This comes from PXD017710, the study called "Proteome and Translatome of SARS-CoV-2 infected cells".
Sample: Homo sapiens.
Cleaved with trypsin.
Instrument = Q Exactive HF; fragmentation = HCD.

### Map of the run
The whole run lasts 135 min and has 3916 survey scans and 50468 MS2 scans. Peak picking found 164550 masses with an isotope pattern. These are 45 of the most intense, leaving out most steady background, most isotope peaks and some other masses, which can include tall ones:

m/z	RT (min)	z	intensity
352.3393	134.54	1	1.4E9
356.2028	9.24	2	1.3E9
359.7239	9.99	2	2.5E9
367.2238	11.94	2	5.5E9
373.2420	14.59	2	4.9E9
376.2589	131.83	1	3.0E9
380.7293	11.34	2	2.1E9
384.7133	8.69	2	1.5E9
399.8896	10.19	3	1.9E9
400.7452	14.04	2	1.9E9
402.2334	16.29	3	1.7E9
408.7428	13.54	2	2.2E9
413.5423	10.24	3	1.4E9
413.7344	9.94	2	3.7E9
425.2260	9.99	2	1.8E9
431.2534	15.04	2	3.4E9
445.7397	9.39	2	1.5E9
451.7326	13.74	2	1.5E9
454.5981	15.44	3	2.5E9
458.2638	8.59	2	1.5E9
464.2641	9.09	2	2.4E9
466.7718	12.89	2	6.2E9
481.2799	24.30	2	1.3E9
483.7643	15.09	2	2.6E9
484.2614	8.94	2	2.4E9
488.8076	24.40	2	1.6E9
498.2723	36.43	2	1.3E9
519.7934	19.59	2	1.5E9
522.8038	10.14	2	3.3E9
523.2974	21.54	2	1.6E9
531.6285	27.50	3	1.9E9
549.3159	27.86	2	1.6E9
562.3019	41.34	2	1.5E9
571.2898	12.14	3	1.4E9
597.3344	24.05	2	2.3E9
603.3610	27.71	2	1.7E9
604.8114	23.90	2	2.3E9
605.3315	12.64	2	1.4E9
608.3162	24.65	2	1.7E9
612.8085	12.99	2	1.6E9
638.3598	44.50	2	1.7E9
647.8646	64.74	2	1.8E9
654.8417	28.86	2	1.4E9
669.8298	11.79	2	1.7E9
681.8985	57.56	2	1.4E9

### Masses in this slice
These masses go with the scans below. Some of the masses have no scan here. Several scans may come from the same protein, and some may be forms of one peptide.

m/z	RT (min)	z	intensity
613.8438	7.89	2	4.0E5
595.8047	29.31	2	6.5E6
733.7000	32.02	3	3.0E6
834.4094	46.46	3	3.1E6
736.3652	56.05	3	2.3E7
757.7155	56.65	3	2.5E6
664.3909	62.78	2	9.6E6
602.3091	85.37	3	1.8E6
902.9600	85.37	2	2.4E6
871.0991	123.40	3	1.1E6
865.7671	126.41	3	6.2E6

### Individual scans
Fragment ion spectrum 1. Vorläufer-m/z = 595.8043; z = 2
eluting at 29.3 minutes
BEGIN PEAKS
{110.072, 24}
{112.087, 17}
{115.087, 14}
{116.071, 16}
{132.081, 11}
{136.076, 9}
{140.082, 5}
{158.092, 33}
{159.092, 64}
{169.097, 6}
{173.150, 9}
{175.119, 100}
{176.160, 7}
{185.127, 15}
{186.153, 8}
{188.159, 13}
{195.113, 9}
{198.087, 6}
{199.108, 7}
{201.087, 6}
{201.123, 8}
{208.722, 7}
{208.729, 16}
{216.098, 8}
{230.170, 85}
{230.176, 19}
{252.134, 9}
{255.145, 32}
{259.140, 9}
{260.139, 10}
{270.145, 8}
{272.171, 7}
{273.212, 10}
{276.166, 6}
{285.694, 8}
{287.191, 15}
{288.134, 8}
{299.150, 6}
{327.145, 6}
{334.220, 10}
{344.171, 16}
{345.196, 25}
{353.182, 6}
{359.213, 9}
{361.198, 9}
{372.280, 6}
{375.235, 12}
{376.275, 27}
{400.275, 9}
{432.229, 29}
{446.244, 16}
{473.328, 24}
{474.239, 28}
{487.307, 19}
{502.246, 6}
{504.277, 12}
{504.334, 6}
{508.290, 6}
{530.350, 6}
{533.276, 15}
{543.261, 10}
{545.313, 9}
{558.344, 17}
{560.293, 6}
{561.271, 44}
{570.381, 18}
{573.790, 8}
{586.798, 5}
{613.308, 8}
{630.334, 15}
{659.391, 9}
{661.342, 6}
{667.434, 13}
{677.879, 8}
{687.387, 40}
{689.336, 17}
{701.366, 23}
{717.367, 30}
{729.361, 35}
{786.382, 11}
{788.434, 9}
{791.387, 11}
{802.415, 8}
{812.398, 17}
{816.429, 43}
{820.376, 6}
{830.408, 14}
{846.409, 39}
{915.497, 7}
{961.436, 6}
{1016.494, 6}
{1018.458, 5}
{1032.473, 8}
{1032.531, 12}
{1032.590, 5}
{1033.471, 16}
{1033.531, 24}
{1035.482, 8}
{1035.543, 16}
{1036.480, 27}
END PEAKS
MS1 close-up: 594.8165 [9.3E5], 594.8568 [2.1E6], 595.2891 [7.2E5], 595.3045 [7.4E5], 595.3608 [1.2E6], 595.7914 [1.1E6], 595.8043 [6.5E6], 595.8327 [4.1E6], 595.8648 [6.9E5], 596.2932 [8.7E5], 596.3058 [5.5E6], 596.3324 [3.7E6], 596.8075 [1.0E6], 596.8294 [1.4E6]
Plausible peptides:
- [TMT6plex]-DESPATWR - 0.99
From: Protein phosphatase 1 regulatory subunit 12A (PPP1R12A, O14974)
Ions assigned: 112.087 = immonium R-NH3; 158.092 = y1-NH3; 159.092 = immonium W; 175.119 = y1; 230.170 = intact tag; 252.134 = internal PAT-H2O; 270.145 = internal PAT; 344.171 = y2-NH3; 345.196 = b1; 361.198 = y2; 446.244 = a2; 474.239 = b2; 543.261 = b3-H2O; 561.271 = b3; 586.798 = p-H2O(2+); 613.308 = y5-NH3; 630.334 = y5; 701.366 = a5; 717.367 = y6; 729.361 = b5; 802.415 = a6; 812.398 = b6-H2O; 830.408 = b6; 846.409 = y7; 1016.494 = b7

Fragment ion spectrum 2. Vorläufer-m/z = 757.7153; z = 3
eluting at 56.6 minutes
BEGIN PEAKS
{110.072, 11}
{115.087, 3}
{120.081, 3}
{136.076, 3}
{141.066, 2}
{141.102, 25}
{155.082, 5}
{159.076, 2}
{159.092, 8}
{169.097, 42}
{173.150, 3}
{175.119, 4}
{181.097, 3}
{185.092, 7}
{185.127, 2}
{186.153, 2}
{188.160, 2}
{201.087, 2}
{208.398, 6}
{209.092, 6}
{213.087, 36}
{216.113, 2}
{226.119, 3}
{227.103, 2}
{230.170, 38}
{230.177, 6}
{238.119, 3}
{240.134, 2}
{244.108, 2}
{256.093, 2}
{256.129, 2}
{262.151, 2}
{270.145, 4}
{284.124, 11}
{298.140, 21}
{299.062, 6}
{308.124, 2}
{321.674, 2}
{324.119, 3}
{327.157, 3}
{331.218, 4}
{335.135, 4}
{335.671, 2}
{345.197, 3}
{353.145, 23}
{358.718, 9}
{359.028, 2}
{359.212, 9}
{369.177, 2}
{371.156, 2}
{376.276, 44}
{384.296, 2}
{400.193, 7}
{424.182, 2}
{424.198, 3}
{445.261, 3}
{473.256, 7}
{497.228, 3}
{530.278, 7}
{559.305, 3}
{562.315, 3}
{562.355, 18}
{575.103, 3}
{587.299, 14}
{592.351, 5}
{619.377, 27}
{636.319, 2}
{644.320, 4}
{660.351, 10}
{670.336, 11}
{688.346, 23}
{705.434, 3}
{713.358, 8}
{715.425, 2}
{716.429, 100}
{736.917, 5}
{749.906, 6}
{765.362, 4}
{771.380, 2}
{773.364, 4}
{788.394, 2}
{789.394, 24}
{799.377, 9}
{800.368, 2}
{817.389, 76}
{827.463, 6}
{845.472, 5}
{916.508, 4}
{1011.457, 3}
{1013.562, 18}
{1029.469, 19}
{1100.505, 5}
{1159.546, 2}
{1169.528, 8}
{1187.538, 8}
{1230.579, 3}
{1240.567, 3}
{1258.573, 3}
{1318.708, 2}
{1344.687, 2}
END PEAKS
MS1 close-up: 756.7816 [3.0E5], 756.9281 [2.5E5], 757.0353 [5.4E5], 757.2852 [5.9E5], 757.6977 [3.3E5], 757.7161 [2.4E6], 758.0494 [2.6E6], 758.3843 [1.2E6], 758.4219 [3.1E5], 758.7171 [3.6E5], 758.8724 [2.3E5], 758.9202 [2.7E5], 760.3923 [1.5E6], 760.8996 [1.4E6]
Plausible peptides:
- [TMT6plex]-ENGGTEPDASAPAEPGWK[TMT6plex] - 0.99
From: Zinc finger C3HC-type protein 1 (ZC3HC1, Q86WB0)
Ions assigned: 141.066 = internal GT-H2O; 141.102 = internal AP-CO; 155.082 = internal PG; 159.076 = internal GT; 159.092 = immonium W; 169.097 = internal AP; 185.092 = internal PD-CO; 201.087 = internal AE; 209.092 = internal EP-H2O; 213.087 = internal PD; 216.113 = internal GW-CO; 227.103 = internal EP; 230.170 = intact tag; 238.119 = internal SAP-H2O; 240.134 = internal APA; 244.108 = internal GW; 256.129 = internal SAP; 284.124 = internal PDA; 298.140 = internal PAE; 331.218 = a1; 358.718 = y4(2+); 359.212 = b1; 369.177 = internal APAE; 371.156 = internal PDAS; 376.276 = y1; 445.261 = a2; 473.256 = b2; 530.278 = b3; 559.305 = a4; 562.355 = y2; 587.299 = b4; 619.377 = y3; 660.351 = a5; 670.336 = b5-H2O; 688.346 = b5; 716.429 = y4; 789.394 = a6; 799.377 = b6-H2O; 800.368 = b6-NH3; 817.389 = b6; 827.463 = y5-H2O; 845.472 = y5; 916.508 = y6; 1011.457 = b8-H2O; 1013.562 = y7; 1029.469 = b8; 1100.505 = b9; 1159.546 = a10; 1169.528 = b10-H2O; 1187.538 = b10; 1230.579 = a11; 1240.567 = b11-H2O; 1258.573 = b11

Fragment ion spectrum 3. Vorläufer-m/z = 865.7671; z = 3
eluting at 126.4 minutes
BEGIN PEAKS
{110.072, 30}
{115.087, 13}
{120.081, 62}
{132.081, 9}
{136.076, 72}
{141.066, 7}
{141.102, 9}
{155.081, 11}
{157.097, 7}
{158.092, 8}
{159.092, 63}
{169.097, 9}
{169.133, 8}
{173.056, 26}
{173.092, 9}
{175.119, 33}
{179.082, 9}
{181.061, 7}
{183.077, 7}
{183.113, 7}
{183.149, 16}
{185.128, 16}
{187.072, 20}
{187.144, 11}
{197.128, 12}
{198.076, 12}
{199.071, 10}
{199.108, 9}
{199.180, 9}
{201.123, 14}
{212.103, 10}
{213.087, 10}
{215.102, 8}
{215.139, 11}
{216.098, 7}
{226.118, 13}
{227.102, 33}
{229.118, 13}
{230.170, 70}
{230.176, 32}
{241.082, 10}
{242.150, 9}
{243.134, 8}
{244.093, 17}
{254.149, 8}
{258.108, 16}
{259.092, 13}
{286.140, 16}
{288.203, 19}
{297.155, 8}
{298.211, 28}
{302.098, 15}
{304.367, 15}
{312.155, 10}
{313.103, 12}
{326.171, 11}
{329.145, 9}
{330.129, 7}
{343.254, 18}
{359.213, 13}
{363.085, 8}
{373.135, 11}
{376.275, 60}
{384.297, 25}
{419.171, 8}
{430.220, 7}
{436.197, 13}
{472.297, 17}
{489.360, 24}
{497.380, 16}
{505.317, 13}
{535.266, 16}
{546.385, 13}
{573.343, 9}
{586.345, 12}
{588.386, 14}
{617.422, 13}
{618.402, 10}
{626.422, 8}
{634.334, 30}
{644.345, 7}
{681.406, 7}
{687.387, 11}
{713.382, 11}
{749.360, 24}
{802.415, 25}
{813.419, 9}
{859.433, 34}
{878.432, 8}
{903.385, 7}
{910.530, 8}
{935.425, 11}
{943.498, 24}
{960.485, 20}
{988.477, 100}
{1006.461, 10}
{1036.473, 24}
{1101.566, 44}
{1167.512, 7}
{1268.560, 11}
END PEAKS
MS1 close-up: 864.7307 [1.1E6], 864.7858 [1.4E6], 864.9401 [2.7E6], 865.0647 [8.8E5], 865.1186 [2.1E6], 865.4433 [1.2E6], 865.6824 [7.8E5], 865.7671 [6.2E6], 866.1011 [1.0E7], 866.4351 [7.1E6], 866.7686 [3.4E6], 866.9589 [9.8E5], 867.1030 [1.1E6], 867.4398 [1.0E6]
Plausible peptides:
- [TMT6plex]-ELTNDGELILTMTADDVVC[Carbamidomethyl]TR - 0.99
From: Cellular retinoic acid-binding protein 2 (CRABP2, P29373)
Ions assigned: 158.092 = y1-NH3; 175.119 = y1; 230.170 = intact tag; 302.098 = internal DGE; 330.129 = internal DDV; 359.213 = b1; 419.171 = y3-NH3; 436.197 = y3; 472.297 = b2; 535.266 = y4; 573.343 = b3; 634.334 = y5; 687.387 = b4; 749.360 = y6; 802.415 = b5; 859.433 = b6; 935.425 = y8; 960.485 = a7; 988.477 = b7; 1036.473 = y9; 1101.566 = b8; 1167.512 = y10; 1268.560 = y11

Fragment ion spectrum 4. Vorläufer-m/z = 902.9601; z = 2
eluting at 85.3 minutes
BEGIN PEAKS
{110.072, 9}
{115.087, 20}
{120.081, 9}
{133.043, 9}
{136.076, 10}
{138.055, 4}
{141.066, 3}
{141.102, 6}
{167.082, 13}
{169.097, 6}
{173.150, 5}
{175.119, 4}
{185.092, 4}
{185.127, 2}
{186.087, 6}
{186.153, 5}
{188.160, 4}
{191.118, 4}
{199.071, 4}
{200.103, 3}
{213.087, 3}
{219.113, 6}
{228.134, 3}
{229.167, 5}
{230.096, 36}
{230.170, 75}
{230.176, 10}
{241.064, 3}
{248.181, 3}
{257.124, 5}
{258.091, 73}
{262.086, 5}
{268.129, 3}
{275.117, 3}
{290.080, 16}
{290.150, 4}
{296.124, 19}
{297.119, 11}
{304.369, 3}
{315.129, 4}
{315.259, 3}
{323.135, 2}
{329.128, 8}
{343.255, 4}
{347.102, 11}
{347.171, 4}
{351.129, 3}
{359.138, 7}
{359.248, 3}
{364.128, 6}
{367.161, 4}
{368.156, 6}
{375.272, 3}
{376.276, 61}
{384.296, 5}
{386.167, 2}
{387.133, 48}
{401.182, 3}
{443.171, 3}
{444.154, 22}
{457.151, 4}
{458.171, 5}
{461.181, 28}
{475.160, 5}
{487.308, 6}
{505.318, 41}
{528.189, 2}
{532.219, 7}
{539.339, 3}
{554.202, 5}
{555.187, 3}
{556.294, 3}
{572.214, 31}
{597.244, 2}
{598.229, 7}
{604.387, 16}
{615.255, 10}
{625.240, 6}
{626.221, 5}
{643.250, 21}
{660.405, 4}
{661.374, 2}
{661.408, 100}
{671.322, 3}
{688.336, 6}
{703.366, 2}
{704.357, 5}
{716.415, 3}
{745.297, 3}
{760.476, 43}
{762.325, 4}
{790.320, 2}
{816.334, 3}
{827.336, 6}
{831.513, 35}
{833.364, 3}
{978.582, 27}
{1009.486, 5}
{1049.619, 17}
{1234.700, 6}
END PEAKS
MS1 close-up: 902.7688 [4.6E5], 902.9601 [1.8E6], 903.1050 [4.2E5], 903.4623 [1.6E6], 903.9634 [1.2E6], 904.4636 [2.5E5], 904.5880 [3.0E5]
Plausible peptides:
- [Acetyl]-AAPC[Carbamidomethyl]EGQAFAVGVEK[TMT6plex] - 0.99
From: Zinc finger C3HC-type protein 1 (ZC3HC1, Q86WB0)
Ions assigned: 120.081 = immonium F; 133.043 = immonium C(cam); 167.082 = b2-H2O; 185.092 = b2; 228.134 = internal AVG; 230.170 = intact tag; 257.124 = internal GQA; 290.150 = internal AFA; 297.119 = internal EGQ-H2O; 315.129 = internal EGQ; 329.128 = internal APC[Carbamidomethyl]; 347.102 = internal C[Carbamidomethyl]EG; 347.171 = internal QAF; 359.248 = y1-NH3; 376.276 = y1; 386.167 = internal EGQA; 387.133 = internal PC[Carbamidomethyl]E; 444.154 = internal PC[Carbamidomethyl]EG; 458.171 = internal APC[Carbamidomethyl]E; 475.160 = internal C[Carbamidomethyl]EGQ; 487.308 = y2-H2O; 505.318 = y2; 572.214 = internal PC[Carbamidomethyl]EGQ; 604.387 = y3; 643.250 = internal PC[Carbamidomethyl]EGQA; 661.408 = y4; 760.476 = y5; 827.336 = b8; 831.513 = y6; 978.582 = y7; 1049.619 = y8; 1234.700 = y10

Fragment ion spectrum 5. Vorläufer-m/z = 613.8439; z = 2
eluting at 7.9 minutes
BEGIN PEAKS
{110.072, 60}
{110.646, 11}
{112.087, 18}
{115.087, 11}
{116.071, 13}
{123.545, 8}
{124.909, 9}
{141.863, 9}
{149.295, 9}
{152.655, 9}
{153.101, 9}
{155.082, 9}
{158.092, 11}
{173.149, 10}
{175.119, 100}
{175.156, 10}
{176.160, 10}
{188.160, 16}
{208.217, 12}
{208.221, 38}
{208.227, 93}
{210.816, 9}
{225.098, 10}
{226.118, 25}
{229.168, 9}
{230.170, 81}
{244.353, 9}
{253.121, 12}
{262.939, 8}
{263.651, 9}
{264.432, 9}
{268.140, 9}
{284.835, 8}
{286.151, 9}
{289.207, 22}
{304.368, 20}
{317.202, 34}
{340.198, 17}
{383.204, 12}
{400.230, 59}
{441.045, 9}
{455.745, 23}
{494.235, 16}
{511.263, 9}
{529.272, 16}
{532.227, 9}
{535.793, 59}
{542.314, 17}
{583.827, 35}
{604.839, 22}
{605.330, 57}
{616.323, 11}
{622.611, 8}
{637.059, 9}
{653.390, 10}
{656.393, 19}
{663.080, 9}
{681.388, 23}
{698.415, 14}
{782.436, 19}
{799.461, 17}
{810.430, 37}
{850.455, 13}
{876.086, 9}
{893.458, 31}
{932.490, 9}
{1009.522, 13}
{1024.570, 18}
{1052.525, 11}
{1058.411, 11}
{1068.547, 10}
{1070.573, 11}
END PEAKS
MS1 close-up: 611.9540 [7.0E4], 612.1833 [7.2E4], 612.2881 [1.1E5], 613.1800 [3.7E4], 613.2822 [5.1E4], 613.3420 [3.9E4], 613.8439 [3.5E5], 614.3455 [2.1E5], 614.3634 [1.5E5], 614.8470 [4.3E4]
Plausible peptides:
- [TMT6plex]-SPQREPQR - 0.95
From: Serine/threonine-protein kinase PAK 4 (PAK4, O96013)
Ions assigned: 112.087 = immonium R-NH3; 158.092 = y1-NH3; 175.119 = y1; 230.170 = intact tag; 286.151 = y2-NH3; 289.207 = a1; 317.202 = b1; 383.204 = y3-NH3; 400.230 = y3; 455.745 = y7(2+); 511.263 = y4-H2O; 529.272 = y4; 542.314 = b3; 604.839 = p-H2O(2+); 605.330 = p-NH3(2+); 681.388 = b4-NH3; 698.415 = b4; 810.430 = b5-NH3; 893.458 = y7-NH3

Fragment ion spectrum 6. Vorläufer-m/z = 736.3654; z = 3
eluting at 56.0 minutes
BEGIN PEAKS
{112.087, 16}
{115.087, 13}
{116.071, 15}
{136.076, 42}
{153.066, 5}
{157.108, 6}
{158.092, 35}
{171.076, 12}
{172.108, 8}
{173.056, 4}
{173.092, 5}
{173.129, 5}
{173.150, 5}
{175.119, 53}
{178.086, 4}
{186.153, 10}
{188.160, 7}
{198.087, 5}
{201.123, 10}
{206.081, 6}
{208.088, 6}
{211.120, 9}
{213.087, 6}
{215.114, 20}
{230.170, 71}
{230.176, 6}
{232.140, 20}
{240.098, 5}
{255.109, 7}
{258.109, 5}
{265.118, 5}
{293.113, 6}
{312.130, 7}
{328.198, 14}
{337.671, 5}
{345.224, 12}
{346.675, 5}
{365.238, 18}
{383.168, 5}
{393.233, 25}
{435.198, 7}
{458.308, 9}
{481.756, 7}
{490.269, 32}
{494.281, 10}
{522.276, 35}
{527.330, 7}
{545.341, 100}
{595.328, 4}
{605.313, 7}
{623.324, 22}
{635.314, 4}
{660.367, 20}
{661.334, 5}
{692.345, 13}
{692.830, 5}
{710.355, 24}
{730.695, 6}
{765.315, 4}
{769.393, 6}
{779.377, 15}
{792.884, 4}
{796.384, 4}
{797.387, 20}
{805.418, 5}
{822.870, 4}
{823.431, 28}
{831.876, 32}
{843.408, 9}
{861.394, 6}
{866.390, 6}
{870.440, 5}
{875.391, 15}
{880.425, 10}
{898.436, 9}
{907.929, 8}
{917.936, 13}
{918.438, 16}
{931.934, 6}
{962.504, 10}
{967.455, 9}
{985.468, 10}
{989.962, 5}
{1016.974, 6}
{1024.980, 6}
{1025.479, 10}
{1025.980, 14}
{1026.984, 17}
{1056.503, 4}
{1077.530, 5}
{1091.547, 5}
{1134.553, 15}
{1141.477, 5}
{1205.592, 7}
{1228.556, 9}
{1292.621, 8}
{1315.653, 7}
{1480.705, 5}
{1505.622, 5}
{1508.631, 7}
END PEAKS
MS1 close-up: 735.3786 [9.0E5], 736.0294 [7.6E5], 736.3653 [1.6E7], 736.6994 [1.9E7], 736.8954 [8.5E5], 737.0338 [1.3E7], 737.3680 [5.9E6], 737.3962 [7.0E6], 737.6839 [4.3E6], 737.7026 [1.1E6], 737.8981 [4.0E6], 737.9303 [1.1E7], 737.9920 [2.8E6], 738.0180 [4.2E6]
Plausible peptides:
- [TMT6plex]-YETSSTSAGDRYDSLLGR - 0.99
From: Protein phosphatase 1 regulatory subunit 12A (PPP1R12A, O14974)
Ions assigned: 112.087 = immonium R-NH3; 136.076 = immonium Y; 157.108 = y1-H2O; 158.092 = y1-NH3; 173.056 = internal GD; 173.129 = internal SL-CO; 175.119 = y1; 201.123 = internal SL; 215.114 = y2-NH3; 230.170 = intact tag; 232.140 = y2; 328.198 = y3-NH3; 345.224 = y3; 365.238 = a1; 393.233 = b1; 435.198 = internal DRY; 458.308 = y4; 481.756 = y8-NH3(2+); 490.269 = y8(2+); 494.281 = a2; 522.276 = b2; 527.330 = y5-H2O; 545.341 = y5; 595.328 = a3; 605.313 = b3-H2O; 623.324 = b3; 660.367 = y6; 692.345 = b4-H2O; 692.830 = b11(2+); 710.355 = b4; 730.695 = p-NH3(3+); 769.393 = a5; 779.377 = b5-H2O; 792.884 = y15(2+); 797.387 = b5; 805.418 = y7-H2O; 822.870 = b13-H2O(2+); 823.431 = y7; 831.876 = b13(2+); 843.408 = y16(2+); 866.390 = b14-H2O(2+); 870.440 = a6; 875.391 = b14(2+); 880.425 = b6-H2O; 898.436 = b6; 907.929 = y17(2+); 931.934 = b15(2+); 962.504 = y8-NH3; 967.455 = b7-H2O; 985.468 = b7; 1056.503 = b8; 1077.530 = y9-NH3; 1134.553 = y10-NH3; 1205.592 = y11-NH3; 1228.556 = b10; 1292.621 = y12-NH3; 1480.705 = y14-NH3

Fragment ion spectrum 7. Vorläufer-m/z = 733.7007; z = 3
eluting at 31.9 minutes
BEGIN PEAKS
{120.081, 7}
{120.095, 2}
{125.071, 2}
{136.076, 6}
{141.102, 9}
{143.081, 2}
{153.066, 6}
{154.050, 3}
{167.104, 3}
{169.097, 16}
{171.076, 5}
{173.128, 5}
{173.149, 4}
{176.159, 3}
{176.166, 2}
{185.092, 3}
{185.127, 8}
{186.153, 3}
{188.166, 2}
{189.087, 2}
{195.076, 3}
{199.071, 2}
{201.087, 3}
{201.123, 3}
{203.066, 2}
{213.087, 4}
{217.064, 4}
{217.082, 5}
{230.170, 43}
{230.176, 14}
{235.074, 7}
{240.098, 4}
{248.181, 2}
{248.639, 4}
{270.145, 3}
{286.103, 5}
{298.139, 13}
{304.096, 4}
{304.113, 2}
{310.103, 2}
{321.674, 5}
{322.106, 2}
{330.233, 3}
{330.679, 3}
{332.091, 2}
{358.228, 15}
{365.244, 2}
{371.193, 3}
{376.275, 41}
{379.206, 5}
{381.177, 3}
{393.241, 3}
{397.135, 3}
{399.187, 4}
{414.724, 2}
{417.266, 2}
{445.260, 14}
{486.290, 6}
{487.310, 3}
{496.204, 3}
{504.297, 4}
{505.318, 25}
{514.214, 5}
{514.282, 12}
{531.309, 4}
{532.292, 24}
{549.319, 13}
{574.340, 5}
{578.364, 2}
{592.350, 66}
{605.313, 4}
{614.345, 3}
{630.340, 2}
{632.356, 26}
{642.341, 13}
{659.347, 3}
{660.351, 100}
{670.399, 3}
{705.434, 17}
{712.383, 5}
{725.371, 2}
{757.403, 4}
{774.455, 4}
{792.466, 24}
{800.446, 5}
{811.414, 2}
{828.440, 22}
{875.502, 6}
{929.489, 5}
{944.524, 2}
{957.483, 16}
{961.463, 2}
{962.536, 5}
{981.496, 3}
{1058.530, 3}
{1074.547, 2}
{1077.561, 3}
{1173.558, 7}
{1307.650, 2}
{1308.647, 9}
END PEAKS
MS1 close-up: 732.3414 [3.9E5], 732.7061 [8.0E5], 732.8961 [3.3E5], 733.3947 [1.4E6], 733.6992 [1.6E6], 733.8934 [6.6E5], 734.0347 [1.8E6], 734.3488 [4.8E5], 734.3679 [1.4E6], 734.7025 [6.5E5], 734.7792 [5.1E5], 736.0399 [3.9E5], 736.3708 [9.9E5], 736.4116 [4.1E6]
Plausible peptides:
- [TMT6plex]-QSSQPAETDSM[Oxidation]SLSEK[TMT6plex] - 0.99
From: Zinc finger C3HC-type protein 1 (ZC3HC1, Q86WB0)
Ions assigned: 141.102 = internal PA-CO; 169.097 = internal PA; 173.128 = internal SL-CO; 189.087 = internal TD-CO; 199.071 = internal TD-H2O; 201.087 = internal AE; 201.123 = internal SL; 203.066 = internal DS; 217.064 = internal SM[Oxidation]-H2O; 217.082 = internal TD; 230.170 = intact tag; 235.074 = internal SM[Oxidation]; 286.103 = internal TDS-H2O; 298.139 = internal PAE; 304.096 = internal SM[Oxidation]S-H2O; 304.113 = internal TDS; 322.106 = internal SM[Oxidation]S; 330.233 = a1; 358.228 = b1; 376.275 = y1; 399.187 = internal PAET; 417.266 = a2; 445.260 = b2; 487.310 = y2-H2O; 504.297 = a3; 505.318 = y2; 514.214 = internal PAETD; 514.282 = b3-H2O; 532.292 = b3; 574.340 = y3-H2O; 592.350 = y3; 632.356 = a4; 642.341 = b4-H2O; 660.351 = b4; 705.434 = y4; 757.403 = b5; 774.455 = y5-H2O; 792.466 = y5; 800.446 = a6; 811.414 = b6-NH3; 828.440 = b6; 875.502 = y6-CH4SO; 929.489 = a7; 957.483 = b7; 962.536 = y7-CH4SO; 1058.530 = b8; 1077.561 = y8-CH4SO; 1173.558 = b9; 1307.650 = y10-CH4SO

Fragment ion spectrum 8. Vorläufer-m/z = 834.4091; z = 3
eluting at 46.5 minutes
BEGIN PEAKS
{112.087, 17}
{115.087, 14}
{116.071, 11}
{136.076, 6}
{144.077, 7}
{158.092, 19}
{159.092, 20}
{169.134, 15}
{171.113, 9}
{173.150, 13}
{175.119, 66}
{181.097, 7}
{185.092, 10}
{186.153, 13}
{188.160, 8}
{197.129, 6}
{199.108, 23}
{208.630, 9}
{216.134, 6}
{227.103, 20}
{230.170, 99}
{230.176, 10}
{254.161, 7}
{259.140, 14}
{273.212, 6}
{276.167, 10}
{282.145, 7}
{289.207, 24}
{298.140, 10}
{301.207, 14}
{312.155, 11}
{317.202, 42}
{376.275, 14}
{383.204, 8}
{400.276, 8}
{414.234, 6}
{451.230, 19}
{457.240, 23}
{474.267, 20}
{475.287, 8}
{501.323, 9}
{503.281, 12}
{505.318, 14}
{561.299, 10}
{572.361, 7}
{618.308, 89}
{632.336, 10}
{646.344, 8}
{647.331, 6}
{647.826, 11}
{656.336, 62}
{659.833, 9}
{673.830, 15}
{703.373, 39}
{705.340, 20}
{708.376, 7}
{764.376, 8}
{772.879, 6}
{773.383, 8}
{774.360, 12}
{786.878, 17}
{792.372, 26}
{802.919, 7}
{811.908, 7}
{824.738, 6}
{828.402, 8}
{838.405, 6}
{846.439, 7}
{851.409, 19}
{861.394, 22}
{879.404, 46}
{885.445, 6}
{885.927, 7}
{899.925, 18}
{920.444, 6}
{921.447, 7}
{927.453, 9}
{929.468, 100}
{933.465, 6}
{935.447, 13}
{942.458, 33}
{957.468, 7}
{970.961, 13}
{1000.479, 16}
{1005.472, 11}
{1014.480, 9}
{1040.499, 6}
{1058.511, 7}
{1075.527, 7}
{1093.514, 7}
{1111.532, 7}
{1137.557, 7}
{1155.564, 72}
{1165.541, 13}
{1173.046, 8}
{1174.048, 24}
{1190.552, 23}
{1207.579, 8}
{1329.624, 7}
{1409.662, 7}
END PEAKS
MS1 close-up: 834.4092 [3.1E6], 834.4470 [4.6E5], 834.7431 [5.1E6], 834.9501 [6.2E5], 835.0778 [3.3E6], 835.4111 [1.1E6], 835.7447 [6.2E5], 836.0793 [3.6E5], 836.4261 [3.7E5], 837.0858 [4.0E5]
Plausible peptides:
- [TMT6plex]-SWDSSSPVDRPEPEAASPTTR - 0.99
From: Zinc finger C3HC-type protein 1 (ZC3HC1, Q86WB0)
Ions assigned: 112.087 = immonium R-NH3; 158.092 = y1-NH3; 159.092 = immonium W; 169.134 = internal PV-CO; 171.113 = internal PT-CO; 175.119 = y1; 181.097 = internal PT-H2O; 185.092 = internal SP; 197.129 = internal PV; 199.108 = internal PT; 227.103 = internal PE; 230.170 = intact tag; 254.161 = internal RP; 259.140 = y2-NH3; 276.167 = y2; 289.207 = a1; 298.140 = internal PEA; 312.155 = internal PVD; 317.202 = b1; 383.204 = internal RPE; 457.240 = y4-NH3; 474.267 = y4; 475.287 = a2; 503.281 = b2; 561.299 = y5; 618.308 = b3; 632.336 = y6; 647.331 = y12-H2O(2+); 647.826 = y12-NH3(2+); 656.336 = y12(2+); 673.830 = b10(2+); 703.373 = y7; 705.340 = b4; 764.376 = a5; 774.360 = b5-H2O; 786.878 = b12(2+); 792.372 = b5; 811.908 = y15(2+); 828.402 = p-H2O(3+); 851.409 = a6; 861.394 = b6-H2O; 879.404 = b6; 899.925 = b14(2+); 929.468 = y9; 935.447 = b15(2+); 942.458 = y18(2+); 970.961 = b16(2+); 1005.472 = b17-H2O(2+); 1014.480 = b17(2+); 1040.499 = y10-H2O; 1058.511 = y10; 1075.527 = b8; 1137.557 = y11-H2O; 1155.564 = y11; 1190.552 = b9; 1329.624 = b10-NH3; 1409.662 = y13-NH3

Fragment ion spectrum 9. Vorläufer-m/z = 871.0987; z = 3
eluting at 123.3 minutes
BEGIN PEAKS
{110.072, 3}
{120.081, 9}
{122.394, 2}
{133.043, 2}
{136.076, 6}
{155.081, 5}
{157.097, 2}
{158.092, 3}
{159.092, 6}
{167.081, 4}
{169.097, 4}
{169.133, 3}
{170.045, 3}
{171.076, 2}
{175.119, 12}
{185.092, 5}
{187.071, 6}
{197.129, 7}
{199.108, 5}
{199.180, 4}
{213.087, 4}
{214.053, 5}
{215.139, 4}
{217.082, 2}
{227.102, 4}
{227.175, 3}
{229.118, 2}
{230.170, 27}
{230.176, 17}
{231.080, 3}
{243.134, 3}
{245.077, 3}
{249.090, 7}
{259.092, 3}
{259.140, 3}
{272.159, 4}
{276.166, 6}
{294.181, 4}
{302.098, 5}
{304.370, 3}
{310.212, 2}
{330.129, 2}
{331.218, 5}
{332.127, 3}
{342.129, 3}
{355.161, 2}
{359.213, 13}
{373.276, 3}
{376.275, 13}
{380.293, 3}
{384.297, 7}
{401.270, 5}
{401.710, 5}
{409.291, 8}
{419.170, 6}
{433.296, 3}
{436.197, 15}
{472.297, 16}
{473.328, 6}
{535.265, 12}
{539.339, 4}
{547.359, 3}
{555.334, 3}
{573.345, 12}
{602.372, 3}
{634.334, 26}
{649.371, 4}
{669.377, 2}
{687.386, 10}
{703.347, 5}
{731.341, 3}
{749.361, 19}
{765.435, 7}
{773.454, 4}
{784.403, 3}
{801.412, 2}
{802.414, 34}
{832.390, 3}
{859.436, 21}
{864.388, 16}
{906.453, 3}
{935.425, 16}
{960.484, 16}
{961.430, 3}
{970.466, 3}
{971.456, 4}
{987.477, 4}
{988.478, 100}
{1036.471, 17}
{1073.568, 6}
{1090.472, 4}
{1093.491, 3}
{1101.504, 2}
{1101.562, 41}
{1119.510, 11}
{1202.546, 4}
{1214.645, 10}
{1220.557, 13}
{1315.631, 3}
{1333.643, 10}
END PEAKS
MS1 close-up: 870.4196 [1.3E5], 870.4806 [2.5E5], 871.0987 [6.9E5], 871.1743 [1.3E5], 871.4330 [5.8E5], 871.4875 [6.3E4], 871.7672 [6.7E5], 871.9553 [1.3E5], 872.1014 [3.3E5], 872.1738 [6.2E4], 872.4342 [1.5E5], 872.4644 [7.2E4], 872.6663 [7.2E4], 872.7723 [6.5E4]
Against scan 3, this peptide measures about 15.99 Da heavier. The peaks in common include that scan's b8, y1, y3, y4, y5, y6, y8 and y9.
Plausible peptides:
- [TMT6plex]-ELTNDGELILTM[Oxidation]TADDVVC[Carbamidomethyl]TR - 0.99
From: Cellular retinoic acid-binding protein 2 (CRABP2, P29373)
Ions assigned: 133.043 = immonium C(cam); 158.092 = y1-NH3; 175.119 = y1; 187.071 = internal GE; 197.129 = internal LT-H2O; 199.180 = internal LI-CO; 215.139 = internal LT; 227.175 = internal LI; 230.170 = intact tag; 231.080 = internal TM[Oxidation]-H2O; 243.134 = internal EL; 249.090 = internal TM[Oxidation]; 259.140 = y2-NH3; 276.166 = y2; 302.098 = internal DGE; 330.129 = internal DDV; 331.218 = a1; 359.213 = b1; 419.170 = y3-NH3; 436.197 = y3; 472.297 = b2; 535.265 = y4; 555.334 = b3-H2O; 573.345 = b3; 634.334 = y5; 669.377 = b4-H2O; 687.386 = b4; 749.361 = y6; 784.403 = b5-H2O; 802.414 = b5; 859.436 = b6; 864.388 = y7; 935.425 = y8; 960.484 = a7; 970.466 = b7-H2O; 971.456 = b7-NH3; 988.478 = b7; 1036.471 = y9; 1073.568 = a8; 1101.562 = b8; 1119.510 = y10-CH4SO; 1214.645 = b9; 1220.557 = y11-CH4SO; 1333.643 = y12-CH4SO

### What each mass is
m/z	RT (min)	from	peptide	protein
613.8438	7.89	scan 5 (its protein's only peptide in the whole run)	[TMT6plex]-SPQREPQR	PAK4 (rests on one peptide)
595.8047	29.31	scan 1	[TMT6plex]-DESPATWR	PPP1R12A
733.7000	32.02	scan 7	[TMT6plex]-QSSQPAETDSM[Oxidation]SLSEK[TMT6plex]	ZC3HC1
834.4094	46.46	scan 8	[TMT6plex]-SWDSSSPVDRPEPEAASPTTR	ZC3HC1
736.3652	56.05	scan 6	[TMT6plex]-YETSSTSAGDRYDSLLGR	PPP1R12A
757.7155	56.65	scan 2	[TMT6plex]-ENGGTEPDASAPAEPGWK[TMT6plex]	ZC3HC1
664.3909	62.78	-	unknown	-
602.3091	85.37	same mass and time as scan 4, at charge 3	[Acetyl]-AAPC[Carbamidomethyl]EGQAFAVGVEK[TMT6plex]	ZC3HC1
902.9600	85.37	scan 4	[Acetyl]-AAPC[Carbamidomethyl]EGQAFAVGVEK[TMT6plex]	ZC3HC1
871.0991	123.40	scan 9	[TMT6plex]-ELTNDGELILTM[Oxidation]TADDVVC[Carbamidomethyl]TR	CRABP2
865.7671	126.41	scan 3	[TMT6plex]-ELTNDGELILTMTADDVVC[Carbamidomethyl]TR	CRABP2

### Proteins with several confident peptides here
- Scans 1 and 6: 2 peptides of Protein phosphatase 1 regulatory subunit 12A (PPP1R12A, O14974). These scans cover residues 430-437 and 890-907 of its 1030 residues.
- Scans 2, 4, 7 and 8: 4 peptides of Zinc finger C3HC-type protein 1 (ZC3HC1, Q86WB0). These scans cover residues 2-16, 354-374, 442-459 and 470-485 of its 502 residues.